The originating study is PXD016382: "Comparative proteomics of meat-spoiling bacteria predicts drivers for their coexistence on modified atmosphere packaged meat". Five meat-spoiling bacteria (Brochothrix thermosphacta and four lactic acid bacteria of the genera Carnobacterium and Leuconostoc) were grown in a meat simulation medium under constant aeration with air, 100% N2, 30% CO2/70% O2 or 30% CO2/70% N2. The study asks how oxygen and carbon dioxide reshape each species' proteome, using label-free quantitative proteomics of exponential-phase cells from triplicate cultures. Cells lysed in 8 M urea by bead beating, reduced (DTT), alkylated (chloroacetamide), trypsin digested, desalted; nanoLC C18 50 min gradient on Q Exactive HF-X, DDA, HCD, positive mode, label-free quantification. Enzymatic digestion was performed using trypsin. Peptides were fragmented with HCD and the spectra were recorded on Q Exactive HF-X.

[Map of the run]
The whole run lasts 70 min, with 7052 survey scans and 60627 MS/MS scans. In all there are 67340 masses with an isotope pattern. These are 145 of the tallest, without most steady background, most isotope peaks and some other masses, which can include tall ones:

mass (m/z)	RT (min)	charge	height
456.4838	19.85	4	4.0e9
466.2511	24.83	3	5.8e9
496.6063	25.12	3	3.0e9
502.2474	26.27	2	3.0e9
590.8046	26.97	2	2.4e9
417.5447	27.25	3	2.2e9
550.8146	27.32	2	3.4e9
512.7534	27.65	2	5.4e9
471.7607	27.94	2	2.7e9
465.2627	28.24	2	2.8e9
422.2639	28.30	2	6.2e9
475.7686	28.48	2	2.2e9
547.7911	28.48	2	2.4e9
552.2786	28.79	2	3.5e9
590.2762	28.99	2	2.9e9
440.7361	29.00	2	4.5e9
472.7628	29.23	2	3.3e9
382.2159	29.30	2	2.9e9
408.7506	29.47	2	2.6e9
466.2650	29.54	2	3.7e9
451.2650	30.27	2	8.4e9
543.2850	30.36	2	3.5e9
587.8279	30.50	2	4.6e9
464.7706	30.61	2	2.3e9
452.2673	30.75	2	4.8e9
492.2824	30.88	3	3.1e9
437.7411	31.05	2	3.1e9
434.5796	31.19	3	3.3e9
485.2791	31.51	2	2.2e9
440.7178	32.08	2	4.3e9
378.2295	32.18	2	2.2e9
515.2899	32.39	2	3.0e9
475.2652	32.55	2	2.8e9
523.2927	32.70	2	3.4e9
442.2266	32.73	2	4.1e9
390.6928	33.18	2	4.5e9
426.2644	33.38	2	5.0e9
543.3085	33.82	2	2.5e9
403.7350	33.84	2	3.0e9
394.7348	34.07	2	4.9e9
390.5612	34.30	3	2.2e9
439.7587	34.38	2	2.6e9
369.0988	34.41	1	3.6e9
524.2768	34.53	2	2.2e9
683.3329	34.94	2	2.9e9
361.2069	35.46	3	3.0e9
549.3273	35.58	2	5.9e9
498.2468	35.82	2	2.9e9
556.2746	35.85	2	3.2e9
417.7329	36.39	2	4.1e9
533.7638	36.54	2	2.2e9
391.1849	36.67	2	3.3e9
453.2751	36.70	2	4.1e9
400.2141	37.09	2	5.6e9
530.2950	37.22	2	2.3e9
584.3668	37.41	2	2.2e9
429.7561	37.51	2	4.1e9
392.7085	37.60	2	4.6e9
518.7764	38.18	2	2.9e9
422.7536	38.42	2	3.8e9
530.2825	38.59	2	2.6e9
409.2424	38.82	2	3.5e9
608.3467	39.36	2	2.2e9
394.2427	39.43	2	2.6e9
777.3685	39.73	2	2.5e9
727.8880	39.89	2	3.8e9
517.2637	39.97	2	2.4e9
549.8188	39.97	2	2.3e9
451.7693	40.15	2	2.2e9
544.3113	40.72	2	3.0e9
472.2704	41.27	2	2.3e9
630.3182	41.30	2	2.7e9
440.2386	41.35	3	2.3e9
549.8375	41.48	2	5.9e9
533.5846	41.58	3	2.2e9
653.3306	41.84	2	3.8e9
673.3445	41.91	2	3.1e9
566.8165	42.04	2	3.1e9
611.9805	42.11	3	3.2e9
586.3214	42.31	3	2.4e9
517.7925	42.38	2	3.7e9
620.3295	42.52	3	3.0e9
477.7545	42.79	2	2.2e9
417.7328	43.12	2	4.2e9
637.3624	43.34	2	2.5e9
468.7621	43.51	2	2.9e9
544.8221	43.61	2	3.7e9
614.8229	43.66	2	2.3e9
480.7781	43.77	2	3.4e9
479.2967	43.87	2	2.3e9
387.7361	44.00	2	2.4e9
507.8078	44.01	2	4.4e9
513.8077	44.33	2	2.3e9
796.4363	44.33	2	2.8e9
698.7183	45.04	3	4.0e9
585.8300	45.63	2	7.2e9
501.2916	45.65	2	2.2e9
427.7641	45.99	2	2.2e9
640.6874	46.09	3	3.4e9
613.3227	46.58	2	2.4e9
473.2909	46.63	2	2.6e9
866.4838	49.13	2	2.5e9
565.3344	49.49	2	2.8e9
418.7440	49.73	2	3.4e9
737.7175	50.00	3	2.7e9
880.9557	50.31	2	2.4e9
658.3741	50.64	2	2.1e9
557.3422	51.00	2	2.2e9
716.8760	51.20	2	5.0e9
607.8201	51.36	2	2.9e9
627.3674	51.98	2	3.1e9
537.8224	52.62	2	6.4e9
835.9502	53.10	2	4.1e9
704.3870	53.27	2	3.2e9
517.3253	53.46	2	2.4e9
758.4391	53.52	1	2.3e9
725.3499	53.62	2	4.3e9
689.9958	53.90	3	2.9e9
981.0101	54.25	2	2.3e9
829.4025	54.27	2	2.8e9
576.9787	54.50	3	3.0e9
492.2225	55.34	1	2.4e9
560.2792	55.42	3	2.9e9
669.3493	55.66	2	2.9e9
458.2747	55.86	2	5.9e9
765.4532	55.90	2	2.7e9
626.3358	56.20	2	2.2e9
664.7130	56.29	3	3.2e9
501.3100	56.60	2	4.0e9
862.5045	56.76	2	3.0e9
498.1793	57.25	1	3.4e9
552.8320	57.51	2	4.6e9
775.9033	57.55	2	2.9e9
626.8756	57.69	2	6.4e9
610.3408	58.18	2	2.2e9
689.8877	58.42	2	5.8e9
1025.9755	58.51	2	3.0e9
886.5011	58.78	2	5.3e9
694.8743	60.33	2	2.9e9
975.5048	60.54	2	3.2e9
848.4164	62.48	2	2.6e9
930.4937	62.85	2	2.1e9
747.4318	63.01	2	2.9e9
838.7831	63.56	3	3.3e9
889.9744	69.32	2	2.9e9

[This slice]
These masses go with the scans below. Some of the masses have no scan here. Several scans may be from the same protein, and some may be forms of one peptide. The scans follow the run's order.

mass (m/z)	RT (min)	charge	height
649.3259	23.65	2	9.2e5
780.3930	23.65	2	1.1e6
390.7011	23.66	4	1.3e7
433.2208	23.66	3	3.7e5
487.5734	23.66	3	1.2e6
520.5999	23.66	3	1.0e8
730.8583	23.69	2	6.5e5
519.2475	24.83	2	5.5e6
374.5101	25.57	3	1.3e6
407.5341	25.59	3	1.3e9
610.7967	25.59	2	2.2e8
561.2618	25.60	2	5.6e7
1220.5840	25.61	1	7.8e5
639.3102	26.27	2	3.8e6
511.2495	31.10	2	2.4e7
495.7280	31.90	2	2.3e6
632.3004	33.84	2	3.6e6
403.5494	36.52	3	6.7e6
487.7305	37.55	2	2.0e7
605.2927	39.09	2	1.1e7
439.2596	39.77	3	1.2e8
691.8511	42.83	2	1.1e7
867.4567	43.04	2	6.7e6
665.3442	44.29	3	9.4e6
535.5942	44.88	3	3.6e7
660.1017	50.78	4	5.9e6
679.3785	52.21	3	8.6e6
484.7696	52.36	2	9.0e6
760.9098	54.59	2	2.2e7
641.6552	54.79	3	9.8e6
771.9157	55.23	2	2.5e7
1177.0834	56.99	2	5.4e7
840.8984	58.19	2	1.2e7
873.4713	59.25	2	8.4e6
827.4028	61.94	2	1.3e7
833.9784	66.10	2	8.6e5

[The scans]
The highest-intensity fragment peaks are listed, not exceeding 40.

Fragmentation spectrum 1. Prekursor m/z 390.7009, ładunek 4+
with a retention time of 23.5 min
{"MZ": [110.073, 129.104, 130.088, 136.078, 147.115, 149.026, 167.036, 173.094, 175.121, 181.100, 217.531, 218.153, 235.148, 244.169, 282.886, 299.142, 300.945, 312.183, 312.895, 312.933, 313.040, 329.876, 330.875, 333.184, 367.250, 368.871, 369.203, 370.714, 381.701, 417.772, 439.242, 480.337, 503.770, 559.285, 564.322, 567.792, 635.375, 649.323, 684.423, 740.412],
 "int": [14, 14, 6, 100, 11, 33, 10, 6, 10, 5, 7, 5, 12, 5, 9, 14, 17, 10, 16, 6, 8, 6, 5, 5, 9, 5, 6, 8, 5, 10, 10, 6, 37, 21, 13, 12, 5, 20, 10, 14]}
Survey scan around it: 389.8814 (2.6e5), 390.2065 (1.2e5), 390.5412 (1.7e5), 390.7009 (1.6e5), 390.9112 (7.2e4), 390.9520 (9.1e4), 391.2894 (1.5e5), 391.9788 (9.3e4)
Peptide call: VYYQEHPERNPK
Match confidence: near certain, 99%
Source protein: DNA-directed RNA polymerase subunit epsilon (rpoY, A0AB35G1S2)
Peaks accounted for: y_1 +K (147.115); y_2 +P (244.169); y_6 (740.412); y_6++ (370.714); y_7++ +H (439.242); y_8++ +E (503.770); y_9++ +Q (567.792); y_10++ +Y (649.323); y_1-H2O (129.104); y_1-NH3 (130.088); y_9-NH3++ (559.285); a_2 (235.148); H immonium (110.073); Y immonium (136.078)

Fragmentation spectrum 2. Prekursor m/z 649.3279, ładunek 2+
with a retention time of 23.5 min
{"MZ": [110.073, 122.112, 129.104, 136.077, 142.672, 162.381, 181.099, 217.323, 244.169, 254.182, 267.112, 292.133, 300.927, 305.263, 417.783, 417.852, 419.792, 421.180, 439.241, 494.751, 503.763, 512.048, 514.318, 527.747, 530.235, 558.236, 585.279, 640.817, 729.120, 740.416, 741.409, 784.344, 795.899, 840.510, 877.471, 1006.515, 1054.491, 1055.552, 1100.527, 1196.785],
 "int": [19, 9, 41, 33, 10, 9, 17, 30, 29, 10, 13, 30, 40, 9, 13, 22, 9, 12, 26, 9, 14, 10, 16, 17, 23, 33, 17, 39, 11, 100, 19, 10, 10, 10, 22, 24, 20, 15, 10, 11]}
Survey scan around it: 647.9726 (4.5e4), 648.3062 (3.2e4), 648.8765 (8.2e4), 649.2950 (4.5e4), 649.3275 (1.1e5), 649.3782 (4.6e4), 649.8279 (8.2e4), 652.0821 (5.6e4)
Relative to scan 1, the neutral mass is about 262.13 Da lighter. The two peak together, so the shorter may have broken off the longer in the ion source. The peaks in common include scan 1's y_2, y_6, y_7++ and y_8++.
Peptide call: YQEHPERNPK
Match confidence: near certain, 99%
Source protein: DNA-directed RNA polymerase subunit epsilon (rpoY, A0AB35G1S2)
Peaks accounted for: y_2 +PK (244.169); y_4 +RN (514.318); y_6 +PE (740.416); y_7 +H (877.471); y_7++ (439.241); y_8 +E (1006.515); y_8++ (503.763); b_2 +YQ (292.133); b_3 +E (421.180); b_4 +H (558.236); b_6 +PE (784.344); b_8 +RN (1054.491); b_8++ (527.747); y_1-H2O (129.104); y_8-H2O++ (494.751); p-NH3++ (640.817); EH internal (267.112); H immonium (110.073); Y immonium (136.077)

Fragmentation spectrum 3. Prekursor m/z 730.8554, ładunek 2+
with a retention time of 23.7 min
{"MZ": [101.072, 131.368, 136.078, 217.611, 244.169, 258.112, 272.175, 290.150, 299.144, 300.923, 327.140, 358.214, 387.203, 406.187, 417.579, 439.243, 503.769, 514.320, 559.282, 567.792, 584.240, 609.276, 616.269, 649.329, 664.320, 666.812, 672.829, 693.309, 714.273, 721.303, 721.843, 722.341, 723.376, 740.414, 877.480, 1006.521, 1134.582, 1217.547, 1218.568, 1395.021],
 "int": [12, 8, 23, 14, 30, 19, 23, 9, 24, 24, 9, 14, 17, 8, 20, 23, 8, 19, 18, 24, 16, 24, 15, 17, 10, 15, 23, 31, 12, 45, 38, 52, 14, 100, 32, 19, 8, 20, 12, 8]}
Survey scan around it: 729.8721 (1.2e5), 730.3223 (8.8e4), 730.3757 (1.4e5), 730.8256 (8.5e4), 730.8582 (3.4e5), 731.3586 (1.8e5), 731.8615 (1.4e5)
Compared with scan 1, this peptide measures about 99.08 Da lighter. The two peak together, so the shorter may have broken off the longer in the ion source. Shared peaks include that scan's y_2, y_6, y_7++, y_8++, y_9++ and y_10++.
Peptide call: YYQEHPERNPK
Match confidence: near certain, 99%
Source protein: DNA-directed RNA polymerase subunit epsilon (rpoY, A0AB35G1S2)
Peaks accounted for: y_2 +PK (244.169); y_3 +N (358.214); y_4 +R (514.320); y_6 +PE (740.414); y_7 +H (877.480); y_7++ (439.243); y_8 +E (1006.521); y_8++ (503.769); y_9 +Q (1134.582); y_9++ (567.792); y_10++ +Y (649.329); b_2 +YY (327.140); b_4 +QE (584.240); b_5 +H (721.303); b_9 (1217.547); b_9++ (609.276); y_9-NH3++ (559.282); a_2 (299.144); a_5 (693.309); p-H2O++ (721.843); p-NH3++ (722.341); QE internal (258.112); Q immonium (101.072); Y immonium (136.078)

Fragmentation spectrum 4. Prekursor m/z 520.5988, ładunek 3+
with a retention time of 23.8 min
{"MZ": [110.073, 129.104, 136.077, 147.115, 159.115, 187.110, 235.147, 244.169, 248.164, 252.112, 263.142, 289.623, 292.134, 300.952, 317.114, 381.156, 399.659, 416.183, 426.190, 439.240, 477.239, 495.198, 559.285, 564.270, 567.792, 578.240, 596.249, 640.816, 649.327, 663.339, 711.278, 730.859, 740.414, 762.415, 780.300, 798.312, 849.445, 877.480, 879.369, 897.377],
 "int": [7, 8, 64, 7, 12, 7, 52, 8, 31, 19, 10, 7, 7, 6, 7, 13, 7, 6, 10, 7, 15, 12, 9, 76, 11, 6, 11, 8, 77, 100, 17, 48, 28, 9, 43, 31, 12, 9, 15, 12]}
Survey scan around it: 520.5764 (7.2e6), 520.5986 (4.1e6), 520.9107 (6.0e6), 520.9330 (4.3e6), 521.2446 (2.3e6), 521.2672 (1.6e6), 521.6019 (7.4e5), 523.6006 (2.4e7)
The same neutral mass as scan 1, at another charge and at about the same time. Recurring here: scan 1's y_1, y_2, y_6, y_7++, y_9++ and y_10++.
Peptide call: VYYQEHPERNPK
Match confidence: near certain, 99%
Source protein: DNA-directed RNA polymerase subunit epsilon (rpoY, A0AB35G1S2)
Peaks accounted for: y_1 +K (147.115); y_2 +P (244.169); y_6 (740.414); y_7 +H (877.480); y_7++ (439.240); y_9++ +QE (567.792); y_10++ +Y (649.327); y_11++ +Y (730.859); b_2 +VY (263.142); y_1-H2O (129.104); y_9-NH3++ (559.285); y_10-NH3++ (640.816); a_2 (235.147); H immonium (110.073); Y immonium (136.077)

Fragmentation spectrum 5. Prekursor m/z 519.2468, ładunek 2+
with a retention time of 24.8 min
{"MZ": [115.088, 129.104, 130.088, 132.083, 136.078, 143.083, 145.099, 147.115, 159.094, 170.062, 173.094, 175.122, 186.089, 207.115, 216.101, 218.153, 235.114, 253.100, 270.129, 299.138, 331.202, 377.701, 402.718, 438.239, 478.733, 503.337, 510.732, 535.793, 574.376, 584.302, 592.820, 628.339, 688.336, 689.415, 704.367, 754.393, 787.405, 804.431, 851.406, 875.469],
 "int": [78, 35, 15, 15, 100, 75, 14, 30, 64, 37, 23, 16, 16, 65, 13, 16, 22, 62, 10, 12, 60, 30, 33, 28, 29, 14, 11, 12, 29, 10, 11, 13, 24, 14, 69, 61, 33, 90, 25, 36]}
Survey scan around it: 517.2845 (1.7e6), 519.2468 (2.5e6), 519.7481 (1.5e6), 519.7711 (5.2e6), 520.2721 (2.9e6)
Peptide call: WM(+15.99)GQSTPSK
Match confidence: near certain, 99%
Source protein: Type-2 restriction enzyme (KII88_03930, A0AB35FYT8)
Peaks accounted for: y_1 +K (147.115); y_3 +PS (331.202); y_7 (704.367); y_8 +M(+15.99) (851.406); y_1-H2O (129.104); y_1-NH3 (130.088); p-NH3++ (510.732); W immonium (159.094)

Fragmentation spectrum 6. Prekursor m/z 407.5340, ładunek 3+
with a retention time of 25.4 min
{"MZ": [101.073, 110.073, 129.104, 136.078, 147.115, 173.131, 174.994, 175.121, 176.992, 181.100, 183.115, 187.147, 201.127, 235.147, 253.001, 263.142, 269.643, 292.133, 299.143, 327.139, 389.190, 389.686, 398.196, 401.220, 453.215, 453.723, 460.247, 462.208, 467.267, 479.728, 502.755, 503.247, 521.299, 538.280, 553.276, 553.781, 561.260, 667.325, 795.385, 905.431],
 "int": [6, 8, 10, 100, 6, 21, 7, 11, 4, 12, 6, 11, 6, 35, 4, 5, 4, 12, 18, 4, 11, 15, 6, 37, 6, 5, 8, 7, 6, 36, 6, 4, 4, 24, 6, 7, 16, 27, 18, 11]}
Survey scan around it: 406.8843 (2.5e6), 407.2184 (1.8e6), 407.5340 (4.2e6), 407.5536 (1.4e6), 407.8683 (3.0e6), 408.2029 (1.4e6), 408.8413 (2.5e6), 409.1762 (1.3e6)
Relative to scan 1, the neutral mass is about 339.19 Da lighter. Shifted by that mass, divided by the ion's charge: that scan's y_6 to 401.220 (y_3 here), y_7++ to 269.643 (y_4++ here), y_9++ to 398.196 (y_6++ here), y_10++ to 479.728 (y_7++ here).
Peptide call: VYYQEHPER
Match confidence: near certain, 99%
Source protein: DNA-directed RNA polymerase subunit epsilon (rpoY, A0AB35G1S2)
Peaks accounted for: y_1 +R (175.121); y_3 +PE (401.220); y_4 +H (538.280); y_4++ (269.643); y_5 +E (667.325); y_6 +Q (795.385); y_6++ (398.196); y_7++ +Y (479.728); y_8++ +Y (561.260); b_2 +VY (263.142); y_6-H2O++ (389.190); y_6-NH3++ (389.686); a_2 (235.147); YQ internal (292.133); YY-CO internal (299.143); YY internal (327.139); Q immonium (101.073); H immonium (110.073); Y immonium (136.078)

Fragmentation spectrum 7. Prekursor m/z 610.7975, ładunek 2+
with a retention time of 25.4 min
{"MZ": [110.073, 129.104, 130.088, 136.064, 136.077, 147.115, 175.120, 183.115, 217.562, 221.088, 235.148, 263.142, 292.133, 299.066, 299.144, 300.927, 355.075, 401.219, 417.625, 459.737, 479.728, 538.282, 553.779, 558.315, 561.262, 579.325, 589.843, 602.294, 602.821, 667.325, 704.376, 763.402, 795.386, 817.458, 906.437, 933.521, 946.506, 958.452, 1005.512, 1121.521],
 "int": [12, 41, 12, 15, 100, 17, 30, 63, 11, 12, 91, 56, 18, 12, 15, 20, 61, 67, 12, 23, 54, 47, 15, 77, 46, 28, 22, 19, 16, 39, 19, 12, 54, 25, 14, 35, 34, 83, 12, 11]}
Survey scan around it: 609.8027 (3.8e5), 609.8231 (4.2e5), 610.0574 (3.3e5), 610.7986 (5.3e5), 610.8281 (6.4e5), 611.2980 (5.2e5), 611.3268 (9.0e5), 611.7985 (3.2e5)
The same neutral mass as scan 6, at another charge and at about the same time. Shared peaks include scan 6's b_2, y_1, y_3, y_4, y_5, y_6, y_7++ and y_8++.
Peptide call: VYYQEHPER
Match confidence: near certain, 99%
Source protein: DNA-directed RNA polymerase subunit epsilon (rpoY, A0AB35G1S2)
Peaks accounted for: y_1 +R (175.120); y_3 +PE (401.219); y_4 +H (538.282); y_5 +E (667.325); y_6 +Q (795.386); y_7 +Y (958.452); y_7++ (479.728); y_8 +Y (1121.521); y_8++ (561.262); b_2 +VY (263.142); a_2 (235.148); YQ internal (292.133); H immonium (110.073); Y immonium (136.077)

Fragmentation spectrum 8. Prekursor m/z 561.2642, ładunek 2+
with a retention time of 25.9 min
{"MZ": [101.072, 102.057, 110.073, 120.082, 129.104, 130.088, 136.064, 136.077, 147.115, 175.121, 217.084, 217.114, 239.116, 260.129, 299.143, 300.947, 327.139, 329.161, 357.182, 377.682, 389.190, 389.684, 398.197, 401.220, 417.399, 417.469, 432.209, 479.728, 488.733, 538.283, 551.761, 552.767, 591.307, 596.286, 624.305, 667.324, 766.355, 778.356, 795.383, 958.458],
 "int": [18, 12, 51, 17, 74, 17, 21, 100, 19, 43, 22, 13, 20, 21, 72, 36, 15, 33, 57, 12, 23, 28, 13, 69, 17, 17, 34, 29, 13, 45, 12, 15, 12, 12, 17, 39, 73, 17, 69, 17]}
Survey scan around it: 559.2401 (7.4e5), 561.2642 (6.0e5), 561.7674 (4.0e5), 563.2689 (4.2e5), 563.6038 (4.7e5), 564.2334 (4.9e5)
Compared with scan 6, this peptide measures about 99.07 Da lighter. The two peak together, so the shorter may have broken off the longer in the ion source. Shared peaks include scan 6's y_1, y_3, y_4, y_5, y_6, y_6++ and y_7++.
Peptide call: YYQEHPER
Match confidence: near certain, 99%
Source protein: DNA-directed RNA polymerase subunit epsilon (rpoY, A0AB35G1S2)
Peaks accounted for: y_1 +R (175.121); y_3 +PE (401.220); y_4 +H (538.283); y_5 +E (667.324); y_6 +Q (795.383); y_6++ (398.197); y_7 +Y (958.458); y_7++ (479.728); b_2 +YY (327.139); y_6-NH3 (778.356); y_6-H2O++ (389.190); y_6-NH3++ (389.684); a_2 (299.143); Q immonium (101.072); E immonium (102.057); H immonium (110.073); Y immonium (136.077)

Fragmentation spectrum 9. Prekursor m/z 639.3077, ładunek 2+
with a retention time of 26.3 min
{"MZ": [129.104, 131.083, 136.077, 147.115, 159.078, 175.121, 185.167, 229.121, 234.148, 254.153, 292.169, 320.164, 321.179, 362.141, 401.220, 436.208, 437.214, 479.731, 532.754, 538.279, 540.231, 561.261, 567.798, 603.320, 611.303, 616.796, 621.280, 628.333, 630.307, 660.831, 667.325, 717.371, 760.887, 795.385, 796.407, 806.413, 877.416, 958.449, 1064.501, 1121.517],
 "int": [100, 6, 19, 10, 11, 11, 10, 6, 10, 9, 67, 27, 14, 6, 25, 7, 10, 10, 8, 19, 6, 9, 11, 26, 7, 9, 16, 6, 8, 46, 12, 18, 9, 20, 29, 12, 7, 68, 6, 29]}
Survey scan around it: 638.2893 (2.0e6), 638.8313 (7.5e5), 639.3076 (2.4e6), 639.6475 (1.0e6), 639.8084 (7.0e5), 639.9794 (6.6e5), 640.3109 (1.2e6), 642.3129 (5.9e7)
Compared with scan 7, this peptide measures about 57.02 Da heavier. Recurring here: that scan's y_3, y_4, y_5, y_6, y_7, y_7++, y_8 and y_8++. Shifted by that mass: scan 7's b_2 to 320.164.
Peptide call: (+57.02)-VYYQEHPER
Match confidence: likely, 75%
Alternatives: other - long shot, 25%
Source protein: DNA-directed RNA polymerase subunit epsilon (rpoY, A0AB35G1S2), if the peptide is right
Peaks accounted for: y_1 +R (175.121); y_3 +PE (401.220); y_4 +H (538.279); y_5 +E (667.325); y_6 +Q (795.385); y_7 +Y (958.449); y_7++ (479.731); y_8 +Y (1121.517); y_8++ (561.261); b_2 +(+57.02)-VY (320.164); a_1 (129.104); a_2 (292.169); p-H2O++ (630.307); Y immonium (136.077)

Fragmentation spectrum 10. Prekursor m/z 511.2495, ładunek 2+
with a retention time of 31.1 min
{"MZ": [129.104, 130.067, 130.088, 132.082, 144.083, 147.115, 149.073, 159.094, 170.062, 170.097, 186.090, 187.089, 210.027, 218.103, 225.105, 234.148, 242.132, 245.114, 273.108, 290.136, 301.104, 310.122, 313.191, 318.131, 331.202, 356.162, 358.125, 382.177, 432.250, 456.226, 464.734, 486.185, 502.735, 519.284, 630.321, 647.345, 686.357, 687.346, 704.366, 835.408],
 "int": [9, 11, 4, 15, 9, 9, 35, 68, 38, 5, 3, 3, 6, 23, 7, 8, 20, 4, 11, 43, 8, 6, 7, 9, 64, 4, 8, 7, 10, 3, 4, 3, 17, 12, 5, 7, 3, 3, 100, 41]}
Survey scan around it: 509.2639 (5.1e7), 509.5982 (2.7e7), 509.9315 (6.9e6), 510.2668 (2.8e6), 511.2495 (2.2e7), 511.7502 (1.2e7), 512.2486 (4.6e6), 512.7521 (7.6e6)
Relative to scan 5, this peptide measures about 15.99 Da lighter. Shared peaks include that scan's y_1, y_3 and y_7. Shifted by that mass: that scan's y_8 to 835.408.
Peptide call: WMGQSTPSK
Match confidence: near certain, 99%
Source protein: Type-2 restriction enzyme (KII88_03930, A0AB35FYT8)
Peaks accounted for: y_1 +K (147.115); y_2 +S (234.148); y_3 +P (331.202); y_4 +T (432.250); y_5 +S (519.284); y_6 +Q (647.345); y_7 +G (704.366); y_8 +M (835.408); b_2 +WM (318.131); y_1-H2O (129.104); y_1-NH3 (130.088); y_3-H2O (313.191); y_6-NH3 (630.321); y_7-H2O (686.357); y_7-NH3 (687.346); b_4-NH3 (486.185); a_2 (290.136); p-NH3++ (502.735); GQ internal (186.090); W immonium (159.094)

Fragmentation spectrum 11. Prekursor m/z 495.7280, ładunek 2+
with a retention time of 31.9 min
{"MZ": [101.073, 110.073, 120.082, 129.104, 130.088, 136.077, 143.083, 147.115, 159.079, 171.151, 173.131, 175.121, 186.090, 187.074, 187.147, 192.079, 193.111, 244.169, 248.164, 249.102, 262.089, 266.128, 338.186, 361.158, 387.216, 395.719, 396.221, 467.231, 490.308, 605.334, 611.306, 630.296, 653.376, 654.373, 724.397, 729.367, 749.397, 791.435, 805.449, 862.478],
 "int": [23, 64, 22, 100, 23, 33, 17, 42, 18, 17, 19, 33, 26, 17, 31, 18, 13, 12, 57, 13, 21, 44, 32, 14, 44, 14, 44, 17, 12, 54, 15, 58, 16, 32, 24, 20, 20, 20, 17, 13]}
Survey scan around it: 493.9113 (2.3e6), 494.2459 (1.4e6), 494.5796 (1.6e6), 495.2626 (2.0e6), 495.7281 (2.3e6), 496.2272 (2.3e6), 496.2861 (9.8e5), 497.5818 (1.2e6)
Peptide call: M(+15.99)NVYEYR
Match confidence: near certain, 99%
Source protein: Type-2 restriction enzyme (KII88_03930, A0AB35FYT8)
Peaks accounted for: y_1 +R (175.121); y_2 +Y (338.186); y_3 +E (467.231); y_4 +Y (630.296); y_5 +V (729.367); b_2 +M(+15.99)N (262.089); b_3 +V (361.158); Y immonium (136.077)

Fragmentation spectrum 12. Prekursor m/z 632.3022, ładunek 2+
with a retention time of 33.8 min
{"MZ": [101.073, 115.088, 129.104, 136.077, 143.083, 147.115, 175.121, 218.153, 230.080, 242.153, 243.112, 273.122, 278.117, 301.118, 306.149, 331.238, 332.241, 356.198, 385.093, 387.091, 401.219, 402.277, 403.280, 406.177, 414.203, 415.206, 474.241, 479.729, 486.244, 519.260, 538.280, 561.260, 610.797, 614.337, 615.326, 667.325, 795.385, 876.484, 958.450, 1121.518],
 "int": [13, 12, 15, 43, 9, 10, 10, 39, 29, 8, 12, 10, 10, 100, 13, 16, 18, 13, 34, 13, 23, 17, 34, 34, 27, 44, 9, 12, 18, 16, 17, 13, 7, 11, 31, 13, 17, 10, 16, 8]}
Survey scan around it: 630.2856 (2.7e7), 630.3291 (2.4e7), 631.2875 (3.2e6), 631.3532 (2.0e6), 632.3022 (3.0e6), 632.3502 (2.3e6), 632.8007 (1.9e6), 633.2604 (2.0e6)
Against scan 7, this peptide measures about 43.01 Da heavier. Recurring here: scan 7's y_3, y_4, y_5, y_6, y_7, y_7++, y_8 and y_8++. Moved by the same mass: that scan's b_2 to 306.149.
Peptide call: (+43.01)-VYYQEHPER
Match confidence: likely, 80%
Alternatives: other - long shot, 20%
Source protein: DNA-directed RNA polymerase subunit epsilon (rpoY, A0AB35G1S2), if the peptide is right
Peaks accounted for: y_1 +R (175.121); y_3 +PE (401.219); y_4 +H (538.280); y_5 +E (667.325); y_6 +Q (795.385); y_7 +Y (958.450); y_7++ (479.729); y_8 +Y (1121.518); y_8++ (561.260); b_1 +(+43.01)-V (143.083); b_2 +Y (306.149); a_1 (115.088); Q immonium (101.073); Y immonium (136.077)

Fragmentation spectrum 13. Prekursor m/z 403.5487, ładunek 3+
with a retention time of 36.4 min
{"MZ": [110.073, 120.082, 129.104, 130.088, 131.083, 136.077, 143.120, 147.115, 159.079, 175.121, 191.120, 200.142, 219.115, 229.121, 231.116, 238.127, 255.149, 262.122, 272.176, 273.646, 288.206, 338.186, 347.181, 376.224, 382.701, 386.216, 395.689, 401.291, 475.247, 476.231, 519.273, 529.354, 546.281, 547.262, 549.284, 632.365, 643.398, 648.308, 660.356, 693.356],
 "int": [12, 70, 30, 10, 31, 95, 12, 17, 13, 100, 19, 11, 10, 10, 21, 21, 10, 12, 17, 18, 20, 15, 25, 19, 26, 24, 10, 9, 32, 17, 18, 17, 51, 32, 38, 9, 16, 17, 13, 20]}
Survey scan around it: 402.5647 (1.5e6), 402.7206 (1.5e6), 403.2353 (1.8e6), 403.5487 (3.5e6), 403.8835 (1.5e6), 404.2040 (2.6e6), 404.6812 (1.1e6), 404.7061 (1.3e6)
Peptide call: RFDGALYNPR
Match confidence: near certain, 99%
Source protein: Type-2 restriction enzyme (KII88_03930, A0AB35FYT8)
Peaks accounted for: y_1 +R (175.121); y_2 +P (272.176); y_3 +N (386.216); y_4 +Y (549.284); b_4 (476.231); b_6 +AL (660.356); y_2-NH3 (255.149); F immonium (120.082); Y immonium (136.077)

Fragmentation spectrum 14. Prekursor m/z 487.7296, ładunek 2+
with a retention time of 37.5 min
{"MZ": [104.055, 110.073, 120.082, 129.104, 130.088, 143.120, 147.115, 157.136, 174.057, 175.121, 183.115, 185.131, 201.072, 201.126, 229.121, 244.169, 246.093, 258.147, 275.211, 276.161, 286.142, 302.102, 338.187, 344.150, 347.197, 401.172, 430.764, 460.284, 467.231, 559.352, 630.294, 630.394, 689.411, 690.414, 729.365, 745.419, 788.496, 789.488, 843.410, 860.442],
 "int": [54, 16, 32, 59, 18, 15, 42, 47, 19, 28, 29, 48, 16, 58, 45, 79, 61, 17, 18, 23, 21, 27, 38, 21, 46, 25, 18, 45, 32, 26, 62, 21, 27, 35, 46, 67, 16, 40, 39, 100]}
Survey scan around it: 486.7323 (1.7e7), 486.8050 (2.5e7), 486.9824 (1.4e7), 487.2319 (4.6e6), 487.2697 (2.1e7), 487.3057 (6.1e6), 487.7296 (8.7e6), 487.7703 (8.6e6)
Relative to scan 11, the neutral mass is about 16.00 Da lighter. Shared peaks include scan 11's y_1, y_2, y_3, y_4 and y_5. Moved by the same mass: that scan's b_2 to 246.093.
Peptide call: MNVYEYR
Match confidence: near certain, 99%
Source protein: Type-2 restriction enzyme (KII88_03930, A0AB35FYT8)
Peaks accounted for: y_1 +R (175.121); y_2 +Y (338.187); y_3 +E (467.231); y_4 +Y (630.294); y_5 +V (729.365); y_6 +N (843.410); b_2 +MN (246.093); M immonium (104.055)

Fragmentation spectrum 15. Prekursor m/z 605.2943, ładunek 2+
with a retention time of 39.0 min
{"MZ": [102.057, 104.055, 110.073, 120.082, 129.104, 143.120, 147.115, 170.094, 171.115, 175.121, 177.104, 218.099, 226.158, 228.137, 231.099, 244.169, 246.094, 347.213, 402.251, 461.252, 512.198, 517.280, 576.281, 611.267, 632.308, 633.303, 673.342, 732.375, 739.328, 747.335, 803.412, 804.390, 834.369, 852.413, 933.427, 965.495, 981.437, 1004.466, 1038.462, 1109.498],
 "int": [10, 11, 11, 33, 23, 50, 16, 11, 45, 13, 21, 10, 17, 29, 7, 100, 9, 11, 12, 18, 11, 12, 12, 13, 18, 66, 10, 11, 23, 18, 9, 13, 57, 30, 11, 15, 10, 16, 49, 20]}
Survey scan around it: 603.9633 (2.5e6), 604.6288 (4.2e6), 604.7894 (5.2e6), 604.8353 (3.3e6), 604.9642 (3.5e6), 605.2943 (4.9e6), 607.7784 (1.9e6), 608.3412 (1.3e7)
Peptide call: VAGFSDDDLNR picked at isotope +1
Match confidence: near certain, 99%
Source protein: ABC transporter permease (KII88_04110, A0AB35FZ50)
Peaks accounted for: y_1 +R (175.121); y_3 +LN (402.251); y_4 +D (517.280); y_5 +D (632.308); y_6 +D (747.335); y_7 +S (834.369); y_8 +F (981.437); y_9 +G (1038.462); y_10 +A (1109.498); b_2 +VA (171.115); b_3 +G (228.137); a_2 (143.120); F immonium (120.082)

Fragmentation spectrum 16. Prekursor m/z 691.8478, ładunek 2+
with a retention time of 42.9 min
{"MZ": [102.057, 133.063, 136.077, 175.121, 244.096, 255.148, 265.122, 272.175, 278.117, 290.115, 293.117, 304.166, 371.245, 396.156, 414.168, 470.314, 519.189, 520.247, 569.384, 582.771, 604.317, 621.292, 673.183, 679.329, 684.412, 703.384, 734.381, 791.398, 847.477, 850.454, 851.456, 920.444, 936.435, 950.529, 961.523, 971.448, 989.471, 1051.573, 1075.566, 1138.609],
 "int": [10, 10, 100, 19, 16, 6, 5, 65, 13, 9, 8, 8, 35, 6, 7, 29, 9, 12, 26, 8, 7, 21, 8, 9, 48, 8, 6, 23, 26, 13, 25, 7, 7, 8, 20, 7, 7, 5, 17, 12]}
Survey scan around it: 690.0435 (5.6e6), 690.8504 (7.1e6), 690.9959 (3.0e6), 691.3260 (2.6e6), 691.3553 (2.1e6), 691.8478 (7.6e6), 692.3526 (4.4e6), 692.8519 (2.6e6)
Peptide call: GSYNNYDVVVPR
Match confidence: near certain, 99%
Source protein: ABC transporter permease (KII88_04110, A0AB35FZ50)
Peaks accounted for: y_1 +R (175.121); y_2 +P (272.175); y_3 +V (371.245); y_4 +V (470.314); y_5 +V (569.384); y_6 +D (684.412); y_7 +Y (847.477); y_8 +N (961.523); y_9 +N (1075.566); y_2-NH3 (255.148); b_3-H2O (290.115); b_5-NH3 (519.189); YN internal (278.117); Y immonium (136.077)
Apparently also in the isolation window: QAPHYVYEYEGLTSEER, charge 3, m/z 690.99; its peaks: y_2 (304.166); y_5 (621.292); y_6 (734.381); y_7 (791.398); y_8 (920.444)

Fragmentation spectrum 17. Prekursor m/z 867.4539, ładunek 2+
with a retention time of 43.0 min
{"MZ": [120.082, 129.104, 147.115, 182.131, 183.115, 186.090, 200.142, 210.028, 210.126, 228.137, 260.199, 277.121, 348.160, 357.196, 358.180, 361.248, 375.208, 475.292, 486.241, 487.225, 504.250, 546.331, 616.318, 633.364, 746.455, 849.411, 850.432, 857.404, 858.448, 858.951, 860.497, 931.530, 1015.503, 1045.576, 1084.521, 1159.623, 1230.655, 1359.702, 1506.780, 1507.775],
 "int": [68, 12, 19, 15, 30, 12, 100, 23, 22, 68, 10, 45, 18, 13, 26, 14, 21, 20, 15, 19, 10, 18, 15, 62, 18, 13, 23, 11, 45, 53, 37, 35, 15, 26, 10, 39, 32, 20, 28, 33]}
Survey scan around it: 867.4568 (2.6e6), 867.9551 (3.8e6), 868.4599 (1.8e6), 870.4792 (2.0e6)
Peptide call: QVFEANNANISANTLK
Match confidence: near certain, 99%
Source protein: ABC transporter permease (KII88_04110, A0AB35FZ50)
Peaks accounted for: y_1 +K (147.115); y_2 +L (260.199); y_3 +T (361.248); y_4 +N (475.292); y_5 +A (546.331); y_6 +S (633.364); y_7 +I (746.455); y_8 +N (860.497); y_9 +A (931.530); y_10 +N (1045.576); y_11 +N (1159.623); y_12 +A (1230.655); y_13 +E (1359.702); y_14 +F (1506.780); b_2 +QV (228.137); b_3 +F (375.208); b_4 +E (504.250); y_1-H2O (129.104); b_2-H2O (210.126); b_3-H2O (357.196); b_3-NH3 (358.180); b_4-H2O (486.241); b_4-NH3 (487.225); b_10-NH3 (1084.521); a_2 (200.142); p-H2O++ (858.448); p-NH3++ (858.951); AN internal (186.090); FE internal (277.121); FEA internal (348.160); F immonium (120.082); y_14 isotope (1507.775)

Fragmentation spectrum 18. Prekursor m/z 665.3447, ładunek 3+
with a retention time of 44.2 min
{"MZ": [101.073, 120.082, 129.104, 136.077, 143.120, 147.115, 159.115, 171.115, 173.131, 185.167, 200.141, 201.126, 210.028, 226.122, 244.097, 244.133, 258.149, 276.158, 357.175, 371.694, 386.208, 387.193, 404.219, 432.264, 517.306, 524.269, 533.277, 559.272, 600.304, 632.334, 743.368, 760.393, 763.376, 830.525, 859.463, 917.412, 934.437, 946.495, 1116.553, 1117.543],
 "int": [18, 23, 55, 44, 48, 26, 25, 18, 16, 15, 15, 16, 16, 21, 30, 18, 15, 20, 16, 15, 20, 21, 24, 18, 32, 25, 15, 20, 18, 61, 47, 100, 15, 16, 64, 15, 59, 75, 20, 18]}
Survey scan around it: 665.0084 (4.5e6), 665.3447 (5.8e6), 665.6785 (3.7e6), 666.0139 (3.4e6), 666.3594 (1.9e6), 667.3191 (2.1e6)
Peptide call: DKLDQYGNLSVQDIQEK picked at isotope +1
Match confidence: near certain, 99%
Source protein: Type-2 restriction enzyme (KII88_03930, A0AB35FYT8)
Peaks accounted for: y_1 +K (147.115); y_2 +E (276.158); y_3 +Q (404.219); y_4 +I (517.306); y_5 +D (632.334); y_6 +Q (760.393); y_7 +V (859.463); y_8 +S (946.495); b_2 +DK (244.133); b_5 +LDQ (600.304); b_6 +Y (763.376); b_8 +GN (934.437); b_9++ +L (524.269); y_1-H2O (129.104); y_2-H2O (258.149); y_3-H2O (386.208); y_3-NH3 (387.193); y_6-NH3 (743.368); y_6-H2O++ (371.694); b_2-H2O (226.122); b_8-NH3 (917.412); b_10-H2O (1116.553); b_10-NH3 (1117.543); b_10-NH3++ (559.272); LS-CO internal (173.131); LS internal (201.126); DQ internal (244.097); Q immonium (101.073); Y immonium (136.077)

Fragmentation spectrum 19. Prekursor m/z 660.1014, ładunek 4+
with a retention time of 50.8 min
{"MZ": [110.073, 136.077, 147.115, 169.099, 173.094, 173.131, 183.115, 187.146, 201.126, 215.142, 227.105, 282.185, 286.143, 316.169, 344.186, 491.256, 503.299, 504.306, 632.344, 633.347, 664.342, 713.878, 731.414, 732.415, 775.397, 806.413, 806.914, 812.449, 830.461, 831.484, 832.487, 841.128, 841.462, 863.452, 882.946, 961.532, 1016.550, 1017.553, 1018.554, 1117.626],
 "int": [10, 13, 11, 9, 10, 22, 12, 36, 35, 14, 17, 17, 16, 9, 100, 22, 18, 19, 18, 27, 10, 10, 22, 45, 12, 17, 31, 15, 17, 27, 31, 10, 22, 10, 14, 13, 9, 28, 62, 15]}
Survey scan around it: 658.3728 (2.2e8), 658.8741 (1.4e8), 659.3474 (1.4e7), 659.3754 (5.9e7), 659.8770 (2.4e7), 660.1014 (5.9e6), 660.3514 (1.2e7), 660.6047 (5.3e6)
Peptide call: TISPVVYLSQSANNDHLISGHGISK
Match confidence: toss-up, 60%
Alternatives: other - toss-up, 40%
Source protein: ABC transporter permease (KII88_04110, A0AB35FZ50), if the peptide is right
Peaks accounted for: y_1 +K (147.115); y_15++ (775.397); y_17++ +SQ (882.946); b_2 +TI (215.142); a_2 (187.146); H immonium (110.073); Y immonium (136.077)

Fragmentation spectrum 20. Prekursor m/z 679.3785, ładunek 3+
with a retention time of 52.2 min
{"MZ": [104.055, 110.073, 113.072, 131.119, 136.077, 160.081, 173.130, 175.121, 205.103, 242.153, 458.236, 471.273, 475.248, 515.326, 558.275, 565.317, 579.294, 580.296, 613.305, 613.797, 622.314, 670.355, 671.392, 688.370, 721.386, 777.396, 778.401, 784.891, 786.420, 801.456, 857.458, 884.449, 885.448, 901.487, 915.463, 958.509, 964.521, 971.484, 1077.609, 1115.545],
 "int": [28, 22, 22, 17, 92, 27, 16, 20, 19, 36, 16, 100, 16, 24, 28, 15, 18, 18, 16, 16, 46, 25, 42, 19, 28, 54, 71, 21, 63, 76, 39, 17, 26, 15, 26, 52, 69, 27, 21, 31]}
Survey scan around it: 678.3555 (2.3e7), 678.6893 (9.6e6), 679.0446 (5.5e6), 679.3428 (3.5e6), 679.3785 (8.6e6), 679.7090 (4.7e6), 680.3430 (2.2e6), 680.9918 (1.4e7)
Peptide call: RETTISLYLTADSLPQAR picked at isotope +1
Match confidence: near certain, 99%
Source protein: DNA-directed RNA polymerase subunit epsilon (rpoY, A0AB35G1S2)
Peaks accounted for: y_1 +R (175.121); y_4 +PQA (471.273); y_6 +SL (671.392); y_7 +D (786.420); y_8 +A (857.458); y_9 +T (958.509); b_6 (688.370); b_7 +L (801.456); b_8 +Y (964.521); b_9 +L (1077.609); b_6-H2O (670.355); Y immonium (136.077)

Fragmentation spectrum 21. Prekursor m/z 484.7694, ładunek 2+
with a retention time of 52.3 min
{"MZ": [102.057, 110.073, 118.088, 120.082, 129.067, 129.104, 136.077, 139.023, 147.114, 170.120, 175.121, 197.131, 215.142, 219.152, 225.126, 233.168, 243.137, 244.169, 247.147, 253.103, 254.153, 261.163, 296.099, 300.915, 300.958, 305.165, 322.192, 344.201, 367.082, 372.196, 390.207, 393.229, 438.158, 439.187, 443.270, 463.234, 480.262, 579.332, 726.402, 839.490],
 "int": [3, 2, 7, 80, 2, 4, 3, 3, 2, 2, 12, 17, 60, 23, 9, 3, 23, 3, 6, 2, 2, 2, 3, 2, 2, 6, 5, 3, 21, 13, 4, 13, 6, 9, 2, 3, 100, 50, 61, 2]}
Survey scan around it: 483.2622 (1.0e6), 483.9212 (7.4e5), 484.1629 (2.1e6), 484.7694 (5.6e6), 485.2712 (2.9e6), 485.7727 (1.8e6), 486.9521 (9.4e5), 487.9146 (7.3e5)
Peptide call: ELFVSAFR
Match confidence: near certain, 99%
Source protein: ABC transporter permease (KII88_04110, A0AB35FZ50)
Peaks accounted for: y_1 +R (175.121); y_2 +F (322.192); y_3 +A (393.229); y_4 +S (480.262); y_5 +V (579.332); y_6 +F (726.402); y_7 +L (839.490); b_2 +EL (243.137); b_3 +F (390.207); y_2-NH3 (305.165); y_4-NH3 (463.234); b_2-H2O (225.126); b_3-H2O (372.196); a_1 (102.057); a_2 (215.142); FV-CO internal (219.152); LF-CO internal (233.168); FV internal (247.147); LF internal (261.163); F immonium (120.082)

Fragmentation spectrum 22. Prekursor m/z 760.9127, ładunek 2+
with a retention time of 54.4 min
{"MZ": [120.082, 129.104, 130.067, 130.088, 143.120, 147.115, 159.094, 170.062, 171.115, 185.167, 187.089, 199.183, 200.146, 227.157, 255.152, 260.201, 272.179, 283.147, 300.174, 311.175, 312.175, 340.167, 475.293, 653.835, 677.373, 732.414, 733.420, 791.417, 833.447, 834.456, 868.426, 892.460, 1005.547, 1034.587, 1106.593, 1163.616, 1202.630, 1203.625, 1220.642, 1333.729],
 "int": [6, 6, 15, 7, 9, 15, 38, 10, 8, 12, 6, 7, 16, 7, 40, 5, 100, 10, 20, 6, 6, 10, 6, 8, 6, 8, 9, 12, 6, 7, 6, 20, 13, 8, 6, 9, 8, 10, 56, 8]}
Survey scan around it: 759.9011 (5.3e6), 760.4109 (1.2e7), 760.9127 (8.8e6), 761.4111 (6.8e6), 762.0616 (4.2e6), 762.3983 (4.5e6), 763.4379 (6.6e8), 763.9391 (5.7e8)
Peptide call: no confident match

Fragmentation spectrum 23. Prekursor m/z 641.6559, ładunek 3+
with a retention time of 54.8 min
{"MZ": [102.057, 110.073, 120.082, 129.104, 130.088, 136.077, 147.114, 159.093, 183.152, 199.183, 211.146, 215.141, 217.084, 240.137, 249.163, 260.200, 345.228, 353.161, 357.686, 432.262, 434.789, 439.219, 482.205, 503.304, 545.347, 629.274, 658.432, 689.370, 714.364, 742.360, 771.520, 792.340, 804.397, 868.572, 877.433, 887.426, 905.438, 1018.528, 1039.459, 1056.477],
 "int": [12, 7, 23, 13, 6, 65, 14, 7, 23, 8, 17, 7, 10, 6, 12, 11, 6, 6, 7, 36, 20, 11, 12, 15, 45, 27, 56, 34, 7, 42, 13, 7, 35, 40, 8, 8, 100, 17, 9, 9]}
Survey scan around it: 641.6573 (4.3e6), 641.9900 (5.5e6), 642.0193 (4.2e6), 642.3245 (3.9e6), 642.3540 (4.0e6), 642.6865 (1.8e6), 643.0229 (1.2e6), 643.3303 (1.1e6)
Peptide call: TNHEFIYITDGEGWLK
Match confidence: near certain, 99%
Source protein: Type-2 restriction enzyme (KII88_03930, A0AB35FYT8)
Peaks accounted for: y_1 +K (147.114); y_2 +L (260.200); y_4 +GW (503.304); y_6 +GE (689.370); y_7 +D (804.397); y_8 +T (905.438); y_9 +I (1018.528); b_3 +TNH (353.161); b_4 +E (482.205); b_5 +F (629.274); b_6 +I (742.360); y_1-H2O (129.104); y_1-NH3 (130.088); a_6 (714.364); IT internal (215.141); TD internal (217.084); E immonium (102.057); H immonium (110.073); F immonium (120.082); Y immonium (136.077); W immonium (159.093)
Apparently also in the isolation window: QKYGFSSEEPIILSLGR, charge 3, m/z 642.02; its peaks: y_3 (345.228); y_4 (432.262); y_5 (545.347); y_6 (658.432); y_7 (771.520); y_8 (868.572); b_9 (1056.477)

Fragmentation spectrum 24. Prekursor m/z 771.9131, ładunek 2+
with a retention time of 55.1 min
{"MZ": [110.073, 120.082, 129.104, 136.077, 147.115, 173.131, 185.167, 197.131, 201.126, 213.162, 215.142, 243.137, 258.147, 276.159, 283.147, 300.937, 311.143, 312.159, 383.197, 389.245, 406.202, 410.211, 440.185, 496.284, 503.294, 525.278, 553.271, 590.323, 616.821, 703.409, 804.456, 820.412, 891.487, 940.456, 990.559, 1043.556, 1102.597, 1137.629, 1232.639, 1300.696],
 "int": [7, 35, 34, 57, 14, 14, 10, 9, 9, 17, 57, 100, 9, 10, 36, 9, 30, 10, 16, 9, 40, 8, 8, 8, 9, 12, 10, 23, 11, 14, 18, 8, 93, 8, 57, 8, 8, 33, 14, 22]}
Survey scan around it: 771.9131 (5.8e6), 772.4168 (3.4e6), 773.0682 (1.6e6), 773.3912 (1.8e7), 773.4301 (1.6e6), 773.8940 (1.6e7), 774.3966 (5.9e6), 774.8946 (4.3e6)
Peptide call: LEYFVSTLSNIEK
Match confidence: near certain, 99%
Source protein: Type-2 restriction enzyme (KII88_03930, A0AB35FYT8)
Peaks accounted for: y_1 +K (147.115); y_2 +E (276.159); y_3 +I (389.245); y_4 +N (503.294); y_5 +S (590.323); y_6 +L (703.409); y_7 +T (804.456); y_8 +S (891.487); y_9 +V (990.559); y_10 +F (1137.629); y_11 +Y (1300.696); b_2 +LE (243.137); b_3 +Y (406.202); b_4 +F (553.271); y_1-H2O (129.104); y_2-H2O (258.147); a_2 (215.142); a_4 (525.278); LS-CO internal (173.131); LS internal (201.126); YF-CO internal (283.147); YF internal (311.143); YFV internal (410.211); EYF internal (440.185); F immonium (120.082); Y immonium (136.077)

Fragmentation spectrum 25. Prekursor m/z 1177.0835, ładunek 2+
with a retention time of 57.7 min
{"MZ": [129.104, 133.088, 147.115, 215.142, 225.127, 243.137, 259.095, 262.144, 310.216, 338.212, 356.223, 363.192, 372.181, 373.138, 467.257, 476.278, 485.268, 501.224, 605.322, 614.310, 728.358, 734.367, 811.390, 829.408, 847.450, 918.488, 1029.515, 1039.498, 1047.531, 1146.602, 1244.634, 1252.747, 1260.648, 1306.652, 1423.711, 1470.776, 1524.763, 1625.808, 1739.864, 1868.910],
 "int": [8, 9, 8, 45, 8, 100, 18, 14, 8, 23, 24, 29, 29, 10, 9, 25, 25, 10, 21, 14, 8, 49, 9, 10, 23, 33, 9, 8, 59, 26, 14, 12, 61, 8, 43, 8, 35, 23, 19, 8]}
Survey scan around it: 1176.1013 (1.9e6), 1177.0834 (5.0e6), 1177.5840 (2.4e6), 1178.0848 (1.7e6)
Peptide call: EIIEENTTYNVEAIEELTDK
Match confidence: near certain, 99%
Source protein: DNA-directed RNA polymerase subunit epsilon (rpoY, A0AB35G1S2)
Peaks accounted for: y_1 +K (147.115); y_2 +D (262.144); y_3 +T (363.192); y_4 +L (476.278); y_5 +E (605.322); y_6 +E (734.367); y_7 +I (847.450); y_8 +A (918.488); y_9 +E (1047.531); y_10 +V (1146.602); y_11 +N (1260.648); y_12 +Y (1423.711); y_13 +T (1524.763); y_14 +T (1625.808); y_15 +N (1739.864); y_16 +E (1868.910); b_2 +EI (243.137); b_3 +I (356.223); b_4 +E (485.268); b_5 +E (614.310); b_6 +N (728.358); b_7 +T (829.408); y_1-H2O (129.104); y_9-H2O (1029.515); b_2-H2O (225.127); b_3-H2O (338.212); b_4-H2O (467.257); b_7-H2O (811.390); a_2 (215.142); EE internal (259.095); IEE internal (372.181); EEN internal (373.138)

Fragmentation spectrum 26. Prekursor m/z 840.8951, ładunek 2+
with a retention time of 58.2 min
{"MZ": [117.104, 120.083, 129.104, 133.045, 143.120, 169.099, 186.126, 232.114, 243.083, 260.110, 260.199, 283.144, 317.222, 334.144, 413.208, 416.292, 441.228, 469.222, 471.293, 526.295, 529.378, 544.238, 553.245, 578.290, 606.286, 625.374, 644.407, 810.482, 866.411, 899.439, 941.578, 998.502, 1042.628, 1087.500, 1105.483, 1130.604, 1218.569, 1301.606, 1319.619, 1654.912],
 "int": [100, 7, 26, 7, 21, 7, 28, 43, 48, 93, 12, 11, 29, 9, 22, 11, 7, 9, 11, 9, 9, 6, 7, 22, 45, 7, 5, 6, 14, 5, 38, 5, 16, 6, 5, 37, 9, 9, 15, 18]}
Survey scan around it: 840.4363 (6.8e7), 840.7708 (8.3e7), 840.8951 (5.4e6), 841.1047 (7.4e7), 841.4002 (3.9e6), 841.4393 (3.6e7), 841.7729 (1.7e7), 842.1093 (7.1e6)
Peptide call: FADYWVNFDNVYK
Match confidence: very likely, 90%
Source protein: Type-2 restriction enzyme (KII88_03930, A0AB35FYT8)
Peaks accounted for: y_7 (899.439); y_8 +V (998.502); b_3 +FAD (334.144); y_1-H2O (129.104); F immonium (120.083)

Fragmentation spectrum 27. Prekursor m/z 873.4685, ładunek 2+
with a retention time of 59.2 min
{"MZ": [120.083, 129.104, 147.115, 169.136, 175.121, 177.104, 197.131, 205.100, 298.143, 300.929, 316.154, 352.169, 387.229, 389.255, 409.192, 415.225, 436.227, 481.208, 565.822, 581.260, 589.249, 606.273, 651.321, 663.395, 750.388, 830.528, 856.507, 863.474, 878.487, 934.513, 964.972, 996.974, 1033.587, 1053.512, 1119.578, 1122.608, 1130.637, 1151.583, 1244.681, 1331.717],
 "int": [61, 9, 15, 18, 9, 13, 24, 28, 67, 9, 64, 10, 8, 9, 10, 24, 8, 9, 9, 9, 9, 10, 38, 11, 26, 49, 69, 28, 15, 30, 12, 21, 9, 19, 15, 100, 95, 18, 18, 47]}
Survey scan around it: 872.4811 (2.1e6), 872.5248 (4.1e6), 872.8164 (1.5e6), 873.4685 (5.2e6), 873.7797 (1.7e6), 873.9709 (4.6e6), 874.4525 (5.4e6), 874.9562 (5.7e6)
Peptide call: DSLVSNPVALVSQSMAK
Match confidence: near certain, 99%
Source protein: ABC transporter permease (KII88_04110, A0AB35FZ50)
Peaks accounted for: y_1 +K (147.115); y_4 +SMA (436.227); y_6 +SQ (651.321); y_7 +V (750.388); y_8 +L (863.474); y_9 +A (934.513); y_10 +V (1033.587); y_11 +P (1130.637); y_11++ (565.822); y_12 +N (1244.681); y_13 +S (1331.717); b_3 +DSL (316.154); b_4 +V (415.225); y_1-H2O (129.104); b_3-H2O (298.143); a_4 (387.229); PV-CO internal (169.136); PV internal (197.131)
Apparently also in the isolation window: GFFGSQPFSQANAFLK, charge 2, m/z 873.44; its peaks: b_2 (205.100); b_3 (352.169); b_4 (409.192); y_6 (663.395); y_8 (878.487); y_10 (1122.608)

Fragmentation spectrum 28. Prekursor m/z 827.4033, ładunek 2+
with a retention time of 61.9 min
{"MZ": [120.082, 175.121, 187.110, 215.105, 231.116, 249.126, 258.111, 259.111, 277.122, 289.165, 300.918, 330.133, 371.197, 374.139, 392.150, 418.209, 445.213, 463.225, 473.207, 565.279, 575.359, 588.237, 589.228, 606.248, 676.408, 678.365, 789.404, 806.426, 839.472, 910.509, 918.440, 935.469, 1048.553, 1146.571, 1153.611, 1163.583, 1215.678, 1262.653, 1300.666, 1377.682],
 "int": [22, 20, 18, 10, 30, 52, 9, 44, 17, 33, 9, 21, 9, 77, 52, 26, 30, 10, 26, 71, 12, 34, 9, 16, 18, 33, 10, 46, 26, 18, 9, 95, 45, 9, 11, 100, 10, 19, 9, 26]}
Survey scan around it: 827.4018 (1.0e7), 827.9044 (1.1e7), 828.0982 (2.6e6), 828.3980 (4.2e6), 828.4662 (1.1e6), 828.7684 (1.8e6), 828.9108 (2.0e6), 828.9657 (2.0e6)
Peptide call: EFDVDIEQIFENR
Match confidence: near certain, 99%
Source protein: Type-2 restriction enzyme (KII88_03930, A0AB35FYT8)
Peaks accounted for: y_1 +R (175.121); y_2 +N (289.165); y_3 +E (418.209); y_4 +F (565.279); y_5 +I (678.365); y_6 +Q (806.426); y_7 +E (935.469); y_8 +I (1048.553); y_9 +D (1163.583); y_10 +V (1262.653); y_11 +D (1377.682); b_2 +EF (277.122); b_3 +D (392.150); b_5 +VD (606.248); y_6-NH3 (789.404); y_7-NH3 (918.440); b_2-H2O (259.111); b_3-H2O (374.139); b_4-H2O (473.207); b_5-H2O (588.237); a_2 (249.126); DV-CO internal (187.110); DV internal (215.105); DVD internal (330.133); IEQ internal (371.197); F immonium (120.082)
Apparently also in the isolation window: EAGELLAAEGIQFDQAYTSVLTR, charge 3, m/z 828.10; its peaks: b_3 (258.111); y_5 (575.359); y_6 (676.408); y_7 (839.472); y_8 (910.509); y_11 (1300.666)

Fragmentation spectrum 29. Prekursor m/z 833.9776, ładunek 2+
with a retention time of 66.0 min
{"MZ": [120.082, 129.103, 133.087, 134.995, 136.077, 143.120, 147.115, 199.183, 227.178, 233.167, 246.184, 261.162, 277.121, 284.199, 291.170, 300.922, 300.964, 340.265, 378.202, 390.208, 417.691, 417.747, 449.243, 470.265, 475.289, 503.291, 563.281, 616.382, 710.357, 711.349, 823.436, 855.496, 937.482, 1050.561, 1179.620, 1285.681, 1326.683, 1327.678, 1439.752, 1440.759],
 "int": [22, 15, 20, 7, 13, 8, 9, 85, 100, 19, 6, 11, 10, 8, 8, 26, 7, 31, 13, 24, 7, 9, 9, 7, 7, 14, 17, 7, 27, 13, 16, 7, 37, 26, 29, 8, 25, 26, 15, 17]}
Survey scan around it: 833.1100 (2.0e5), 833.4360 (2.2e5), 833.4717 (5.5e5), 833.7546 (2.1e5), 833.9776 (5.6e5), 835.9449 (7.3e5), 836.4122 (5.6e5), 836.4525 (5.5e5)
Peptide call: IILFEINLFNASGSK picked at isotope +1
Match confidence: near certain, 99%
Source protein: Type-2 restriction enzyme (KII88_03930, A0AB35FYT8)
Peaks accounted for: y_1 +K (147.115); y_3 +GS (291.170); y_4 +S (378.202); y_5 +A (449.243); y_6 +N (563.281); y_7 +F (710.357); y_8 +L (823.436); y_9 +N (937.482); y_10 +I (1050.561); y_11 +E (1179.620); y_12 +F (1326.683); y_13 +L (1439.752); b_2 +II (227.178); b_3 +L (340.265); b_5 +FE (616.382); y_1-H2O (129.103); a_2 (199.183); LF-CO internal (233.167); LF internal (261.162); FE internal (277.121); LFE internal (390.208); EINL internal (470.265); ILFE internal (503.291); F immonium (120.082); y_12 isotope (1327.678); y_13 isotope (1440.759)

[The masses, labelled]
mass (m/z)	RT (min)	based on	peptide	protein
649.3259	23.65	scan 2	YQEHPERNPK	rpoY
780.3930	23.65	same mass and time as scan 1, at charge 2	VYYQEHPERNPK	rpoY
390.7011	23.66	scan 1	VYYQEHPERNPK	rpoY
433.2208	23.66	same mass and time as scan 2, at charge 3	YQEHPERNPK	rpoY
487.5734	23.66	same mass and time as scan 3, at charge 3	YYQEHPERNPK	rpoY
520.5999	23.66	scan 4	VYYQEHPERNPK	rpoY
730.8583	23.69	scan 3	YYQEHPERNPK	rpoY
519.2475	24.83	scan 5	WM(+15.99)GQSTPSK	Type-2 restriction enzyme (A0AB35FYT8)
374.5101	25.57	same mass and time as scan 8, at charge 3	YYQEHPER	rpoY
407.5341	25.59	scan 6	VYYQEHPER	rpoY
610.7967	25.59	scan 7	VYYQEHPER	rpoY
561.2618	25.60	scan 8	YYQEHPER	rpoY
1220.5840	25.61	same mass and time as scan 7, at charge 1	VYYQEHPER	rpoY
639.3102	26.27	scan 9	(+57.02)-VYYQEHPER (uncertain)	rpoY, if the peptide is right
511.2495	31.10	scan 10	WMGQSTPSK	Type-2 restriction enzyme (A0AB35FYT8)
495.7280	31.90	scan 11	M(+15.99)NVYEYR	Type-2 restriction enzyme (A0AB35FYT8)
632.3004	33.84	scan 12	(+43.01)-VYYQEHPER (uncertain)	rpoY, if the peptide is right
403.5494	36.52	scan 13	RFDGALYNPR	Type-2 restriction enzyme (A0AB35FYT8)
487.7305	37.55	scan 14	MNVYEYR	Type-2 restriction enzyme (A0AB35FYT8)
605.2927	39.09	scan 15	VAGFSDDDLNR picked at isotope +1	ABC transporter permease (A0AB35FZ50)
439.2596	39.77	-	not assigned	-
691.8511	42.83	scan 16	GSYNNYDVVVPR	ABC transporter permease (A0AB35FZ50)
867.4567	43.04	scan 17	QVFEANNANISANTLK	ABC transporter permease (A0AB35FZ50)
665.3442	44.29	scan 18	DKLDQYGNLSVQDIQEK picked at isotope +1	Type-2 restriction enzyme (A0AB35FYT8)
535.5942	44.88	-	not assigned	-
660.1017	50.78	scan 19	TISPVVYLSQSANNDHLISGHGISK (uncertain)	ABC transporter permease (A0AB35FZ50), if the peptide is right
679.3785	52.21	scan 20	RETTISLYLTADSLPQAR picked at isotope +1	rpoY
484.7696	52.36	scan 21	ELFVSAFR	ABC transporter permease (A0AB35FZ50)
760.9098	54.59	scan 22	not assigned	-
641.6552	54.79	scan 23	TNHEFIYITDGEGWLK	Type-2 restriction enzyme (A0AB35FYT8)
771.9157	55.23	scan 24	LEYFVSTLSNIEK	Type-2 restriction enzyme (A0AB35FYT8)
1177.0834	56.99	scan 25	EIIEENTTYNVEAIEELTDK	rpoY
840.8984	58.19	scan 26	FADYWVNFDNVYK	Type-2 restriction enzyme (A0AB35FYT8)
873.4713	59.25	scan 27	DSLVSNPVALVSQSMAK	ABC transporter permease (A0AB35FZ50)
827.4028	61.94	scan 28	EFDVDIEQIFENR	Type-2 restriction enzyme (A0AB35FYT8)
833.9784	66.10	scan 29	IILFEINLFNASGSK picked at isotope +1	Type-2 restriction enzyme (A0AB35FYT8)

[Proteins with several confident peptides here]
- Scans 1, 2, 3, 4, 6, 7, 8, 20 and 25: 7 peptides of DNA-directed RNA polymerase subunit epsilon (rpoY, A0AB35G1S2). These scans cover residues 5-54 of its 70 residues. Scans 9 and 12 may belong here too.
- Scans 5, 10, 11, 13, 14, 18, 23, 24, 26, 28 and 29: 9 peptides of Type-2 restriction enzyme (KII88_03930, A0AB35FYT8). These scans cover residues 5-11, 19-44, 91-107, 187-195, 199-221, 225-239 and 257-272 of its 306 residues.
- Scans 15, 16, 17, 21 and 27: 5 peptides of ABC transporter permease (KII88_04110, A0AB35FZ50). These scans cover residues 5-12, 75-85, 141-157 and 191-218 of its 393 residues. Scan 19 may belong here too.